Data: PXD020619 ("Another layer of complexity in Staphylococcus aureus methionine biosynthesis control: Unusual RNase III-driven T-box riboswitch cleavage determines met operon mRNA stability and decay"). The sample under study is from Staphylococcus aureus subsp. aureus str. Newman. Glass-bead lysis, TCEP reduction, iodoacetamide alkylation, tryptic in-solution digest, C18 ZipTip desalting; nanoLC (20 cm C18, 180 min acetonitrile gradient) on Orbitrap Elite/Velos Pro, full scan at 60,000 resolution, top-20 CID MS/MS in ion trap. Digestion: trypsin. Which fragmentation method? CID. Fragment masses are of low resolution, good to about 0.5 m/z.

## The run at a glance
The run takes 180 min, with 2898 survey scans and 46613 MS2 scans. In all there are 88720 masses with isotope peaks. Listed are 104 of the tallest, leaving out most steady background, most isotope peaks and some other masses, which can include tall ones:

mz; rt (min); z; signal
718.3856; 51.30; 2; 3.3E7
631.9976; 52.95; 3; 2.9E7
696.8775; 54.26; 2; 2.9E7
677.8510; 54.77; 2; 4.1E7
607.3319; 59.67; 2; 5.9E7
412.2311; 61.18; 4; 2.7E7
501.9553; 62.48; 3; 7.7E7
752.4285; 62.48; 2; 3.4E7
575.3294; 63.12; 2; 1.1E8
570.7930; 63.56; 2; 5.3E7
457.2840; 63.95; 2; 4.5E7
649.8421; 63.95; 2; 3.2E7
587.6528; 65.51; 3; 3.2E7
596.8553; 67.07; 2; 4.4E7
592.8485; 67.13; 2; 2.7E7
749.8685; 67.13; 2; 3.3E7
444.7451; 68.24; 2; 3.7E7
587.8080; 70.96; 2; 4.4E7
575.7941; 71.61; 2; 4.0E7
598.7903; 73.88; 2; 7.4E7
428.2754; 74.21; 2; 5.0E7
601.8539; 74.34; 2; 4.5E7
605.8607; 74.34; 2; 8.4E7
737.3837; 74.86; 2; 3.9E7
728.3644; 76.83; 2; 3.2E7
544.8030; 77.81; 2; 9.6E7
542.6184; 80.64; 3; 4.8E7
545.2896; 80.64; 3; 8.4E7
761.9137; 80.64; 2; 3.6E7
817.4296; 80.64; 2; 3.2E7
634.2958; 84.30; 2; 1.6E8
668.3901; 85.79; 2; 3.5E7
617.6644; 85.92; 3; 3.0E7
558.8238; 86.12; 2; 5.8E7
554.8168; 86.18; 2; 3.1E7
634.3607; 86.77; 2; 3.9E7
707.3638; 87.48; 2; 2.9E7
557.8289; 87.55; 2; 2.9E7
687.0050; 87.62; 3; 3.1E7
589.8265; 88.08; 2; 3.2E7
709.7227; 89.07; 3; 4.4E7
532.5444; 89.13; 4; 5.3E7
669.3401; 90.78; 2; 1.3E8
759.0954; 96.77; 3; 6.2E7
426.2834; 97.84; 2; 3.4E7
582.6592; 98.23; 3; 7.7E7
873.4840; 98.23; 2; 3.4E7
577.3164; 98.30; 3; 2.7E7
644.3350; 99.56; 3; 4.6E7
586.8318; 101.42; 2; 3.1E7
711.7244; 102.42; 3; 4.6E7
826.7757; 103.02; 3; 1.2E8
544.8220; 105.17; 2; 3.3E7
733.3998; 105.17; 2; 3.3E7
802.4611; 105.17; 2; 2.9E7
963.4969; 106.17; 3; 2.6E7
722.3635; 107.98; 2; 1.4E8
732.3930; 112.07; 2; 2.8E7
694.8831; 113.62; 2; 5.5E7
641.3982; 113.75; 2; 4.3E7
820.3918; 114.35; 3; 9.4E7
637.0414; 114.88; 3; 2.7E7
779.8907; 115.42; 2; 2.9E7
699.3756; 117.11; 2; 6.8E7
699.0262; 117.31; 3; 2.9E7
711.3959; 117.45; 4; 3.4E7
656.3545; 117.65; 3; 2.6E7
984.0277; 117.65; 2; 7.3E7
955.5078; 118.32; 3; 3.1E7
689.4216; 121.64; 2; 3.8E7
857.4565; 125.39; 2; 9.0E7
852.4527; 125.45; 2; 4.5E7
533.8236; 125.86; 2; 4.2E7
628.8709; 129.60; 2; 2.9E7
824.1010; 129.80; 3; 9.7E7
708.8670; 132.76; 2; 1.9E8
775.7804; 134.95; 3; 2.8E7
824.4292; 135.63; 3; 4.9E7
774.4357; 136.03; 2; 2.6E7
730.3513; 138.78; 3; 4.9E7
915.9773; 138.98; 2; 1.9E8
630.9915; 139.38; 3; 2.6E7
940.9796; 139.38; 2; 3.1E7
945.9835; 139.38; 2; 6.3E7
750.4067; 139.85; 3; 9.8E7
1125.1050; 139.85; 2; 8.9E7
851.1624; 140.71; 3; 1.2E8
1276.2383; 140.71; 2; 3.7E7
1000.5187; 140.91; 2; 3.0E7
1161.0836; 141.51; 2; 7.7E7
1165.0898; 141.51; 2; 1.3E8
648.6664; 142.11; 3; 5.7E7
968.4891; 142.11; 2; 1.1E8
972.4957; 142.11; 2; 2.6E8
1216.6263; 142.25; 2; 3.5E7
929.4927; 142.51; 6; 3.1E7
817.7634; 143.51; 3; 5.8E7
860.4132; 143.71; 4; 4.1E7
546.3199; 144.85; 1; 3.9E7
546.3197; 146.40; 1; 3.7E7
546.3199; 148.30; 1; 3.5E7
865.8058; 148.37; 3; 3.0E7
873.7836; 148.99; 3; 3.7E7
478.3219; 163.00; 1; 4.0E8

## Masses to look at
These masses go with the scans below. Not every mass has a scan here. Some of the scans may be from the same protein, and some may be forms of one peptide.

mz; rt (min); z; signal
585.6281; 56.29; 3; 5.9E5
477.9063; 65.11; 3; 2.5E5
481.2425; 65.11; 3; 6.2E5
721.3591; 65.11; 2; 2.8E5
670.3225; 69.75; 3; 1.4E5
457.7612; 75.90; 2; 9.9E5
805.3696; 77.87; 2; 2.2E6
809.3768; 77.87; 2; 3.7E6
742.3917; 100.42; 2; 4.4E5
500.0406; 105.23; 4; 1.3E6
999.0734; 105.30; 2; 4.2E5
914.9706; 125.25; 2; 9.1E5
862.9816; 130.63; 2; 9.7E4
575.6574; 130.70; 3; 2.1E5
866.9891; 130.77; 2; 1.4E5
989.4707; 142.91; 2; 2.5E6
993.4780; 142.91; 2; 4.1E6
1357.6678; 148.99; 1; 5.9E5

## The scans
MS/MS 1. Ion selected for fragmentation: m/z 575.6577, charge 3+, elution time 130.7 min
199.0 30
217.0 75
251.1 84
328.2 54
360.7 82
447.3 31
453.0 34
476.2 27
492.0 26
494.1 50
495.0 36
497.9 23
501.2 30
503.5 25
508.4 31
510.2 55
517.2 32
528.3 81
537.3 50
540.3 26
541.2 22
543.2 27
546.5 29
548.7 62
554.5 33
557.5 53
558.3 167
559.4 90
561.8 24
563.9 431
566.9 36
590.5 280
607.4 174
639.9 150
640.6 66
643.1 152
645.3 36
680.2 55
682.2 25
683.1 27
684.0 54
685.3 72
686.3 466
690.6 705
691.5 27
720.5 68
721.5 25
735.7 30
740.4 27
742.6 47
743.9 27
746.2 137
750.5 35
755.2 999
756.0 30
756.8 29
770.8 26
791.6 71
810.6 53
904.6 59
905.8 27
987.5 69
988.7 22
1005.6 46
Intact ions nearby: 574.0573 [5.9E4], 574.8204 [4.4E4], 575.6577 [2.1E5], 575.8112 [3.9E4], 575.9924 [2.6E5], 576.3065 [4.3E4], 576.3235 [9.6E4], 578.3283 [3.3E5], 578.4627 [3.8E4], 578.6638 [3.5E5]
Candidates:
#1 DTETVFQLALPHLIK - secure, 99%
Ion assignments: 328.2 [b3-H2O], 360.7 [y6++], 447.3 [b4], 453.0 [y8++], 528.3 [b5-H2O], 590.5 [y10++], 607.4 [y5], 639.9 [y11++], 690.6 [y12++], 720.5 [y6], 721.5 [y6 isotope], 746.2 [y13-H2O++], 755.2 [y13++], 791.6 [y7], 904.6 [y8], 905.8 [y8 isotope], 987.5 [b9-H2O], 988.7 [b9-H2O isotope], 1005.6 [b9]

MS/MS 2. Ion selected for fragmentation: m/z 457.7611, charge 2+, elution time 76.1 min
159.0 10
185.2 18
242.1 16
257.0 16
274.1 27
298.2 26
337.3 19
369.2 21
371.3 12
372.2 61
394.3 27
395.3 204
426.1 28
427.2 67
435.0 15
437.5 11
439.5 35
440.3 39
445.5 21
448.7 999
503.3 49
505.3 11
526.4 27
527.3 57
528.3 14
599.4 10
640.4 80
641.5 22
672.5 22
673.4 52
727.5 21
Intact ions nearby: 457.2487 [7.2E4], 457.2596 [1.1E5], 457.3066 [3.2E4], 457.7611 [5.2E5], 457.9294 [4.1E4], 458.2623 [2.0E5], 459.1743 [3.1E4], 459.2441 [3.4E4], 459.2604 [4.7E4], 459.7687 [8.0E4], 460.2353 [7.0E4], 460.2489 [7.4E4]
Candidates:
#1 QLFMPIR[+10.0083] - secure, 99%
Ion assignments: 298.2 [y2], 372.2 [b3-NH3], 395.3 [y3], 448.7 [prec-H2O++], 503.3 [b4-NH3], 526.4 [y4], 673.4 [y5]

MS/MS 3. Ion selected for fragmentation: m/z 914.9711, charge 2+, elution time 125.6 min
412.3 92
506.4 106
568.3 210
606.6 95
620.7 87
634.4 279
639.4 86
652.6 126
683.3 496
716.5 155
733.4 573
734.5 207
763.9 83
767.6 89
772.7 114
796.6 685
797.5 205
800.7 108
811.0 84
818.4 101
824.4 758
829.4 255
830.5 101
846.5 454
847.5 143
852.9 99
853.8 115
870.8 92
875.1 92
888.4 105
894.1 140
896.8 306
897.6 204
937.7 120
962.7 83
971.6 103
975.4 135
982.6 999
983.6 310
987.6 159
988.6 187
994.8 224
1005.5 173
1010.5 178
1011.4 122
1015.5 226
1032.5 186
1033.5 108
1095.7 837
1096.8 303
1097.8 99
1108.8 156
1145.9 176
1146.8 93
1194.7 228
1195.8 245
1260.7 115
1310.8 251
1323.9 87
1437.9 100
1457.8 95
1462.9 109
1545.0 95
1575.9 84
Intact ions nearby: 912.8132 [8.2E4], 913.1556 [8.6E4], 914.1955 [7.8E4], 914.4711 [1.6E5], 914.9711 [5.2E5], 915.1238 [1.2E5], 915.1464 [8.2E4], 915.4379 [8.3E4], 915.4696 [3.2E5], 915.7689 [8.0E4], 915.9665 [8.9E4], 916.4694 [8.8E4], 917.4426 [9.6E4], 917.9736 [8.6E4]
Candidates:
#1 GNISFDSNGIGDWVIVK[+8.0142] - secure, 99%
Ion assignments: 634.4 [b6], 652.6 [y5], 767.6 [y6], 818.4 [b8-NH3], 824.4 [y7], 937.7 [y8], 987.6 [b10-H2O], 988.6 [b10-NH3], 994.8 [y9], 1005.5 [b10], 1108.8 [y10], 1195.8 [y11], 1310.8 [y12], 1457.8 [y13], 1462.9 [b14], 1545.0 [y14], 1575.9 [b15]

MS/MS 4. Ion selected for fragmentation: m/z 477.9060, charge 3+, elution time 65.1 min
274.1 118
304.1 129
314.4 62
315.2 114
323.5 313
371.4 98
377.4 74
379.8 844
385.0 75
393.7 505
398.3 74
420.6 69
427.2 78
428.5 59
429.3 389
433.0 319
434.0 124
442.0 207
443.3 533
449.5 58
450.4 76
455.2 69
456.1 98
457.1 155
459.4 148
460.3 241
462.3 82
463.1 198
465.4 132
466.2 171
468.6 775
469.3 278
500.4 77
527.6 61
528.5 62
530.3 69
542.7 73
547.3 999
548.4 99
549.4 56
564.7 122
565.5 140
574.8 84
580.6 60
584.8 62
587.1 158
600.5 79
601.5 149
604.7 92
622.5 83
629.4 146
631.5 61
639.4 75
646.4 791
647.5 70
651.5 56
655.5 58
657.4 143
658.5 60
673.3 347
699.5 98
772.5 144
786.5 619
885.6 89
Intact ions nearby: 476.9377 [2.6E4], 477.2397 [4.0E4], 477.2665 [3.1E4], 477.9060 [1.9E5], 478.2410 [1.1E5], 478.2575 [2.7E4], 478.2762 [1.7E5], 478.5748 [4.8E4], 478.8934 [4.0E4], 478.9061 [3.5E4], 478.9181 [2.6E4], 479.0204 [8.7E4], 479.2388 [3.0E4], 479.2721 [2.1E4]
Candidates:
#1 FGHMSLIVNEER - secure, 99%
Ion assignments: 304.1 [y2], 371.4 [y6-H2O++], 393.7 [b7++], 429.3 [y11+++], 443.3 [b8++], 455.2 [b4-H2O], 500.4 [b9++], 530.3 [y4-NH3], 547.3 [y4], 548.4 [y4 isotope], 564.7 [b10++], 629.4 [b11++ or y5-NH3], 646.4 [y5], 647.5 [y5 isotope], 673.3 [b6], 786.5 [b7], 885.6 [b8]

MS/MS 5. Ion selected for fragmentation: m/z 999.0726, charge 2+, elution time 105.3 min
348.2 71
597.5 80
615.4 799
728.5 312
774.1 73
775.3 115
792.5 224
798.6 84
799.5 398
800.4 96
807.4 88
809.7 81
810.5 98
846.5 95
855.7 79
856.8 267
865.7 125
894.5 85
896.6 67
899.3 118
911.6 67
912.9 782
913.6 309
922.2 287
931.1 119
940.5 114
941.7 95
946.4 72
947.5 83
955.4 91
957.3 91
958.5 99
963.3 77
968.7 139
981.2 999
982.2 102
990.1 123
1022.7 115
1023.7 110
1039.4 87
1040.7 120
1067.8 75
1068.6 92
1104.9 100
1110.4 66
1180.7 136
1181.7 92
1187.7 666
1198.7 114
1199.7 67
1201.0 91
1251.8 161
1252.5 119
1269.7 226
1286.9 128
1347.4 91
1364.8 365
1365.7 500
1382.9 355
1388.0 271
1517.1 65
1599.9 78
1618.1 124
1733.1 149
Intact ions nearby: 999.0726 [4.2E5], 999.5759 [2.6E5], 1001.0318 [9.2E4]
Candidates:
#1 QK[+8.0142]DTETVFQLALPHLIK[+8.0142] - secure, 99%
Ion assignments: 597.5 [y5-H2O], 615.4 [y5], 728.5 [y6], 792.5 [b7-H2O], 799.5 [y7], 800.4 [y7 isotope], 809.7 [y14++], 810.5 [b7], 865.7 [b15++], 912.9 [y8], 922.2 [b16++], 940.5 [b8-NH3], 990.1 [prec-H2O++], 1040.7 [y9], 1067.8 [b9-H2O], 1068.6 [b9-NH3], 1180.7 [b10-H2O], 1187.7 [y10], 1198.7 [b10], 1199.7 [b10 isotope], 1269.7 [b11], 1286.9 [y11], 1364.8 [b12-H2O], 1365.7 [b12-NH3], 1382.9 [b12], 1388.0 [y12], 1517.1 [y13], 1599.9 [b14-NH3], 1618.1 [y14], 1733.1 [y15]

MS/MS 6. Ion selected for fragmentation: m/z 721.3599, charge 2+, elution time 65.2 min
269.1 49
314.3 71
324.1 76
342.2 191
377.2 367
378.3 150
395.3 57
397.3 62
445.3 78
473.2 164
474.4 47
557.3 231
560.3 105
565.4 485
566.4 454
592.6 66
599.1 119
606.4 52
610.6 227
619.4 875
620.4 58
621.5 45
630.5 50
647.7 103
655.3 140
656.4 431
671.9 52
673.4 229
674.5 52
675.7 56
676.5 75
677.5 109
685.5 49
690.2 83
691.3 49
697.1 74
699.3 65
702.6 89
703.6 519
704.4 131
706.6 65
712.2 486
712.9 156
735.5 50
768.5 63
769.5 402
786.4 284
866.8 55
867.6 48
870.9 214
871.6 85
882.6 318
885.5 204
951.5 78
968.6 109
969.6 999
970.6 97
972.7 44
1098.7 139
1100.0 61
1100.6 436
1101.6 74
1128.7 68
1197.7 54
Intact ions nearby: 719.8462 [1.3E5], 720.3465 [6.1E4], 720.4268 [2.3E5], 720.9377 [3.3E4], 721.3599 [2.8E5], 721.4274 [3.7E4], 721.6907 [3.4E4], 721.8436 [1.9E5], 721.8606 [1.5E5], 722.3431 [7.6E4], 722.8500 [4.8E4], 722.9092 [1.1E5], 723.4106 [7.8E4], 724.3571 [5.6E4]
Compared with scan 4, this peptide measures about 10.01 Da heavier. The peaks in common include that scan's b6, b7 and b8. Shifted by that mass: scan 4's y4 to 557.3, y5 to 656.4.
Candidates:
#1 FGHMSLIVNEER[+10.0083] - secure, 99%
Ion assignments: 324.1 [b3-H2O], 342.2 [b3], 445.3 [a4], 473.2 [b4], 474.4 [b4 isotope], 557.3 [y4], 560.3 [b5], 610.6 [y10-H2O++], 619.4 [y10++], 655.3 [b6-H2O], 656.4 [y5], 673.4 [b6], 674.5 [b6 isotope], 712.2 [prec-H2O++], 768.5 [b7-H2O], 769.5 [y6], 786.4 [b7], 867.6 [b8-H2O], 882.6 [y7], 885.5 [b8], 951.5 [y8-H2O], 969.6 [y8], 970.6 [y8 isotope], 1100.6 [y9], 1101.6 [y9 isotope], 1128.7 [b10]

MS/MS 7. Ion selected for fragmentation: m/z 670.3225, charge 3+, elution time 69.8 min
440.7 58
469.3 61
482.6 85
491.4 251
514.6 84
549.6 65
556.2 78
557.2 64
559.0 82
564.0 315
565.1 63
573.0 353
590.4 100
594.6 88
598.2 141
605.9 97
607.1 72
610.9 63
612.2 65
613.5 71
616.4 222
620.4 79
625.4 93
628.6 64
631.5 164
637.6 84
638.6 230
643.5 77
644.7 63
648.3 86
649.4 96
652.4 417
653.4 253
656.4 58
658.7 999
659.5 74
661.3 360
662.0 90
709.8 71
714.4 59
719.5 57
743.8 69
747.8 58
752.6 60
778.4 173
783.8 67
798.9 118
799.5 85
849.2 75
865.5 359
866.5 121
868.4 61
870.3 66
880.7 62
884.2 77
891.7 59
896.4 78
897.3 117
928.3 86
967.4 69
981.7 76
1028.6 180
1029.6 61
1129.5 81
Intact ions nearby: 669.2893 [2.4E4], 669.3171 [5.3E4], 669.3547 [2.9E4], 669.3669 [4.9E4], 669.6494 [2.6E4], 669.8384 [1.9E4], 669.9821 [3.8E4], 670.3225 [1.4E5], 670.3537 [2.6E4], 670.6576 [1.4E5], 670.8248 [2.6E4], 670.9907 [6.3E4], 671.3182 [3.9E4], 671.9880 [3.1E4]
Candidates:
#1 FR[+10.0083]VPQNQTYSFDDM[+15.9949]VK[+8.0142] - secure, 99%
Ion assignments: 491.4 [b8++], 564.0 [b9-H2O++], 573.0 [b9++], 616.4 [b10++], 631.5 [y5], 638.6 [b5], 752.6 [b6], 778.4 [y6], 798.9 [y13++], 865.5 [y7], 866.5 [y7 isotope], 880.7 [b7], 928.3 [b15++], 981.7 [b8], 1028.6 [y8], 1029.6 [y8 isotope], 1129.5 [y9]

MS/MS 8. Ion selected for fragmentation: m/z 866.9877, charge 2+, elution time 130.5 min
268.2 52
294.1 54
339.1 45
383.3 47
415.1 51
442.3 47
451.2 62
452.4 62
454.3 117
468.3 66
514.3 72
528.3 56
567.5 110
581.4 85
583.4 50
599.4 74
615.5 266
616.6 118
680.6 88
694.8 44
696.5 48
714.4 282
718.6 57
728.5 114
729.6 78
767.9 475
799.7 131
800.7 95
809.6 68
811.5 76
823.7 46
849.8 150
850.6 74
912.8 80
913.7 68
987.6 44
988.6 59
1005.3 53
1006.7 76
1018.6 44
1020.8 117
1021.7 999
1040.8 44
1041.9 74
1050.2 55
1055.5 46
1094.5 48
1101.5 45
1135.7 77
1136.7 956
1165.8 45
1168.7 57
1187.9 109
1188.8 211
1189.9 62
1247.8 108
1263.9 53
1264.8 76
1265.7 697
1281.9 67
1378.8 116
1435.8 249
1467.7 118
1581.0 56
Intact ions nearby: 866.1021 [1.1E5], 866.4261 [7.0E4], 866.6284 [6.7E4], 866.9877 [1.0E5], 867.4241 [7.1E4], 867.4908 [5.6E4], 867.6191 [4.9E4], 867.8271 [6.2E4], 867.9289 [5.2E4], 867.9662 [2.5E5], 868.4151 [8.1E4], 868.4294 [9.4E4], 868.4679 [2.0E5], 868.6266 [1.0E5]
Relative to scan 1, the neutral mass is about 8.01 Da heavier. Shifted by that mass, divided by the ion's charge: that scan's y5 to 615.5, y6 to 728.5, y7 to 799.7, y8 to 912.8, y12++ to 694.8.
Candidates:
#1 DTETVFQLALPHLIK[+8.0142] - probable, 90%
Ion assignments: 268.2 [y2], 528.3 [b5-H2O], 615.5 [y5], 616.6 [y5 isotope], 694.8 [y12++], 728.5 [y6], 799.7 [y7], 809.6 [y14++], 912.8 [y8], 987.6 [b9-H2O], 988.6 [b9-NH3], 1040.8 [y9], 1187.9 [y10]

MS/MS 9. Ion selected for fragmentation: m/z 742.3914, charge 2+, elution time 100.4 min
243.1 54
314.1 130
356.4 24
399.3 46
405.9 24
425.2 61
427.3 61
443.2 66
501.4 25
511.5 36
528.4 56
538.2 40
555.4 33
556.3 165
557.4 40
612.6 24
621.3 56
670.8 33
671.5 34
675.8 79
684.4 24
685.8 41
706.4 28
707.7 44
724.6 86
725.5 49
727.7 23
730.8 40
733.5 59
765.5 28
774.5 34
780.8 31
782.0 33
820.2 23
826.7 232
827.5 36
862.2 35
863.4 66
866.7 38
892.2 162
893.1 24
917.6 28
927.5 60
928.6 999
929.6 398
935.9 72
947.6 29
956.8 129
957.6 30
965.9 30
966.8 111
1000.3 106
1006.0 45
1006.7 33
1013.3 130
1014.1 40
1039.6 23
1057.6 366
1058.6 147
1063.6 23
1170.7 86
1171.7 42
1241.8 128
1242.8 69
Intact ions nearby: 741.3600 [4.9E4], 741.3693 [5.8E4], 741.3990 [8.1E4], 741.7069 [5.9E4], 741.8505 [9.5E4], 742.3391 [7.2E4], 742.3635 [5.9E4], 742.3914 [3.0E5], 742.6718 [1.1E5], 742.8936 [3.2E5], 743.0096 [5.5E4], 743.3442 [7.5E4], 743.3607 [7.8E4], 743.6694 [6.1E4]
Candidates:
#1 LEALEPFESAEIK[+8.0142] - secure, 99%
Ion assignments: 314.1 [b3], 399.3 [a4], 427.3 [b4], 528.4 [a5], 555.4 [y5], 556.3 [b5], 557.4 [b5 isotope], 684.4 [y6], 733.5 [prec-H2O++], 928.6 [y8], 1039.6 [y9-H2O], 1057.6 [y9], 1058.6 [y9 isotope], 1170.7 [y10], 1171.7 [y10 isotope], 1241.8 [y11], 1242.8 [y11 isotope]

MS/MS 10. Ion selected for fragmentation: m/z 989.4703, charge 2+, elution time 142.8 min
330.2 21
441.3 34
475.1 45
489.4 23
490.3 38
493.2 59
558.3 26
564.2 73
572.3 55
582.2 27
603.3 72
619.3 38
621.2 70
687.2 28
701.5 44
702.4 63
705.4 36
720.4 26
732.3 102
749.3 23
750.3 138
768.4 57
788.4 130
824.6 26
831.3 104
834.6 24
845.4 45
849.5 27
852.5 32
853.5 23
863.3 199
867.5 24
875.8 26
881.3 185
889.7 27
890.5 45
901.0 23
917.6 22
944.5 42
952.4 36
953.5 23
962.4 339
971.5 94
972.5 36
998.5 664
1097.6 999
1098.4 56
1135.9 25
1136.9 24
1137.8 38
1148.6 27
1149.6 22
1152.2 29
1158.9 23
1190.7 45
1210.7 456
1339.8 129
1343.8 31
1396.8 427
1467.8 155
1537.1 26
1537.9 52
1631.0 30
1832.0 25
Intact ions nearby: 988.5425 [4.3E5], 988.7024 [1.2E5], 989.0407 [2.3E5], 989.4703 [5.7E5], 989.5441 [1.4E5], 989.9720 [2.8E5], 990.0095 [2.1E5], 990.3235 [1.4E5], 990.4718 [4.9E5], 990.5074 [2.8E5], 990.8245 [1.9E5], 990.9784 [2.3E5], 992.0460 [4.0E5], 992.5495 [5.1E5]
Candidates:
#1 EMSYAGEIVPLSEMFFK - secure, 99%
Ion assignments: 330.2 [b3-H2O], 441.3 [y3], 493.2 [b4-H2O], 564.2 [b5-H2O], 572.3 [y4], 582.2 [b5], 621.2 [b6-H2O], 701.5 [y5], 750.3 [b7-H2O], 768.4 [b7], 788.4 [y6], 863.3 [b8-H2O], 881.3 [b8], 962.4 [b9-H2O], 998.5 [y8], 1097.6 [y9], 1098.4 [y9 isotope], 1190.7 [b11], 1210.7 [y10], 1339.8 [y11], 1396.8 [y12], 1467.8 [y13], 1537.9 [b14]

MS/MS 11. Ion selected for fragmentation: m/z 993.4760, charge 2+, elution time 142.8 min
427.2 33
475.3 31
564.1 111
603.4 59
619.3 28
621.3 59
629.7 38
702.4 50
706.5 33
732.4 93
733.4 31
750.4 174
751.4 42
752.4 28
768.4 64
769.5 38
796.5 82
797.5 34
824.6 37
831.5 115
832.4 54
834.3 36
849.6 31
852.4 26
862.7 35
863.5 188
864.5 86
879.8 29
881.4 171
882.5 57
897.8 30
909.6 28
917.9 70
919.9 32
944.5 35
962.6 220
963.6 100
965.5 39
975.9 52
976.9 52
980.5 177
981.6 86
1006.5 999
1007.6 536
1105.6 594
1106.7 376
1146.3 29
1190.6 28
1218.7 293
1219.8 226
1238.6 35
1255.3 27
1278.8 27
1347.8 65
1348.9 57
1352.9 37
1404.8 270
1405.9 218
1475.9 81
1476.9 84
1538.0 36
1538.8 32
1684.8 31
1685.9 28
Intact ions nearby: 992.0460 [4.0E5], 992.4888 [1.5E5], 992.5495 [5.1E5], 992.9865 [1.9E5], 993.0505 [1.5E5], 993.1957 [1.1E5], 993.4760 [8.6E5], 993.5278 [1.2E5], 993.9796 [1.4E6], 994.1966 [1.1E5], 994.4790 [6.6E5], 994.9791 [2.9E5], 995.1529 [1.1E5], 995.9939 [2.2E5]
Relative to scan 10, this peptide measures about 8.01 Da heavier. Recurring here: that scan's b7, b8 and b11. Moved by the same mass: scan 10's y6 to 796.5, y8 to 1006.5, y9 to 1105.6, y10 to 1218.7, y11 to 1347.8.
Candidates:
#1 EMSYAGEIVPLSEMFFK[+8.0142] - secure, 99%
Ion assignments: 564.1 [b5-H2O], 621.3 [b6-H2O], 750.4 [b7-H2O], 751.4 [b7-H2O isotope], 768.4 [b7], 769.5 [b7 isotope], 796.5 [y6], 797.5 [y6 isotope], 863.5 [b8-H2O or y15++], 881.4 [b8], 882.5 [b8 isotope], 909.6 [y7], 962.6 [b9-H2O], 963.6 [b9-H2O isotope], 980.5 [b9], 981.6 [b9 isotope], 1006.5 [y8], 1007.6 [y8 isotope], 1105.6 [y9], 1106.7 [y9 isotope], 1190.6 [b11], 1218.7 [y10], 1219.8 [y10 isotope], 1347.8 [y11], 1348.9 [y11 isotope], 1404.8 [y12], 1405.9 [y12 isotope], 1475.9 [y13], 1476.9 [y13 isotope], 1684.8 [b15], 1685.9 [b15 isotope]

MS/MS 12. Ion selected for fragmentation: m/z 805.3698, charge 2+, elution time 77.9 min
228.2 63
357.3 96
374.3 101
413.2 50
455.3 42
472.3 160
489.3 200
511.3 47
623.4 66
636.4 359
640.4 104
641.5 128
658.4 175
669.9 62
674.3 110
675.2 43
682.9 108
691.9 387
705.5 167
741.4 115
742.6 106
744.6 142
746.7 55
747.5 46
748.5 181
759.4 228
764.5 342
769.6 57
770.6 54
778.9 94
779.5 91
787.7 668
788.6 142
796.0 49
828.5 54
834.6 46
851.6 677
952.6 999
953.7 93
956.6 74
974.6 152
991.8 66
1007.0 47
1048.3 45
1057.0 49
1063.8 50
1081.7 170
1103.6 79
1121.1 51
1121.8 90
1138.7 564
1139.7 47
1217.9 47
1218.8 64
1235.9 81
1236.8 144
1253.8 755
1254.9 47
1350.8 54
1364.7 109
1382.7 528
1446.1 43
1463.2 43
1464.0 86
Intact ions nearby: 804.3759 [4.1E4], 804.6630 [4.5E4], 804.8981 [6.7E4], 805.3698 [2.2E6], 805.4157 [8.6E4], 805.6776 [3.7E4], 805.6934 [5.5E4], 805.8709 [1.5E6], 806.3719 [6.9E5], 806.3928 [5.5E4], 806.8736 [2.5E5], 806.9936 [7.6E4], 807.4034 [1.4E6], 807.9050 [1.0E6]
Candidates:
#1 NLEDGETSQFDNLK - secure, 99%
Ion assignments: 228.2 [b2], 357.3 [b3], 374.3 [y3], 455.3 [b4-NH3], 472.3 [b4], 489.3 [y4], 511.3 [b5-H2O], 636.4 [y5], 640.4 [b6-H2O], 641.5 [b6-NH3], 658.4 [b6], 682.9 [y12-H2O++], 691.9 [y12++], 741.4 [b7-H2O], 748.5 [y13++], 759.4 [b7], 764.5 [y6], 828.5 [b8-H2O], 834.6 [y7-NH3], 851.6 [y7], 952.6 [y8], 953.7 [y8 isotope], 956.6 [b9-H2O], 974.6 [b9], 1081.7 [y9], 1103.6 [b10-H2O], 1121.8 [b10], 1138.7 [y10], 1139.7 [y10 isotope], 1236.8 [b11 or y11-NH3], 1253.8 [y11], 1254.9 [y11 isotope], 1350.8 [b12], 1364.7 [y12-H2O], 1382.7 [y12]

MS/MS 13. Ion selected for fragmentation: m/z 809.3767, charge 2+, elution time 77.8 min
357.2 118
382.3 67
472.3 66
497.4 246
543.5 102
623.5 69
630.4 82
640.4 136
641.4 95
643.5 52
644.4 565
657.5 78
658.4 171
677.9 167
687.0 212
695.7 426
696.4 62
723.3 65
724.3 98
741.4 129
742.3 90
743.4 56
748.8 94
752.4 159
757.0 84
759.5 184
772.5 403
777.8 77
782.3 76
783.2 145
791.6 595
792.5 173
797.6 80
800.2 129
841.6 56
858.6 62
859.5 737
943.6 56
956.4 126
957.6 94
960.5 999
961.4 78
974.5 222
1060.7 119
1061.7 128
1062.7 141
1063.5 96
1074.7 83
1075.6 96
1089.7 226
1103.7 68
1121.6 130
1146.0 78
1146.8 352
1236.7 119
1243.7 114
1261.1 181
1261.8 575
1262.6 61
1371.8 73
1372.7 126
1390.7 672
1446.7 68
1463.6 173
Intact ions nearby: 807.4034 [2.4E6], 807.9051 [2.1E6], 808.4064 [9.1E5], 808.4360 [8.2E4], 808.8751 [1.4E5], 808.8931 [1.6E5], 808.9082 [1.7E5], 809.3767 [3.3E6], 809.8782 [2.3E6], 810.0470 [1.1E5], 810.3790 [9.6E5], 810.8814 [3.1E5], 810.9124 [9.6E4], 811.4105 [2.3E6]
Against scan 12, this peptide measures about 8.01 Da heavier. The peaks in common include that scan's b3, b4, b6, b7, b9 and b10. Moved by the same mass: that scan's y3 to 382.3, y4 to 497.4, y5 to 644.4, y6 to 772.5, y7 to 859.5.
Candidates:
#1 NLEDGETSQFDNLK[+8.0142] - secure, 99%
Ion assignments: 357.2 [b3], 382.3 [y3], 472.3 [b4], 497.4 [y4], 630.4 [a6], 640.4 [b6-H2O], 644.4 [y5], 658.4 [b6], 687.0 [y12-H2O++], 695.7 [y12++], 741.4 [b7-H2O], 752.4 [y13++], 759.5 [b7], 772.5 [y6], 841.6 [y7-H2O], 859.5 [y7], 943.6 [y8-NH3], 960.5 [y8], 961.4 [y8 isotope], 974.5 [b9], 1089.7 [y9], 1103.7 [b10-H2O], 1121.6 [b10], 1146.8 [y10], 1236.7 [b11], 1243.7 [y11-H2O], 1261.8 [y11], 1262.6 [y11 isotope], 1372.7 [y12-H2O], 1390.7 [y12], 1446.7 [b13-NH3]

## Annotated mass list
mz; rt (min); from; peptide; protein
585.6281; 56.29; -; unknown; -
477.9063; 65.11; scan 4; FGHMSLIVNEER; gltX
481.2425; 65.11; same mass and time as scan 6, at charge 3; FGHMSLIVNEER[+10.0083]; gltX
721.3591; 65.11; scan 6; FGHMSLIVNEER[+10.0083]; gltX
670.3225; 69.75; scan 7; FR[+10.0083]VPQNQTYSFDDM[+15.9949]VK[+8.0142]; gltX
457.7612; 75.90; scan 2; QLFMPIR[+10.0083]; gltX
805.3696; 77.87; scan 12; NLEDGETSQFDNLK; gltX
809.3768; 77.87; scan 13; NLEDGETSQFDNLK[+8.0142]; gltX
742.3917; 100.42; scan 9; LEALEPFESAEIK[+8.0142]; gltX
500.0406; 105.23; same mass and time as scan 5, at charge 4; QK[+8.0142]DTETVFQLALPHLIK[+8.0142]; gltX
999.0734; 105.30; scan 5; QK[+8.0142]DTETVFQLALPHLIK[+8.0142]; gltX
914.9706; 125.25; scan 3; GNISFDSNGIGDWVIVK[+8.0142]; gltX
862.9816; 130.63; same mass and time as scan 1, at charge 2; DTETVFQLALPHLIK; gltX
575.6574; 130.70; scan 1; DTETVFQLALPHLIK; gltX
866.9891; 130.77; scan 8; DTETVFQLALPHLIK[+8.0142]; gltX
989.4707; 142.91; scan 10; EMSYAGEIVPLSEMFFK; gltX
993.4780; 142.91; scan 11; EMSYAGEIVPLSEMFFK[+8.0142]; gltX
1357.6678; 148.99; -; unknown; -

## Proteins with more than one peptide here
- Scans 1, 2, 3, 4, 5, 6, 7, 8, 9, 10, 11, 12 and 13: 9 peptides of Glutamate--tRNA ligase (gltX, A6QEI0). These scans cover residues 51-64, 157-189, 239-250, 331-347, 373-389, 418-430 and 446-452 of its 484 residues.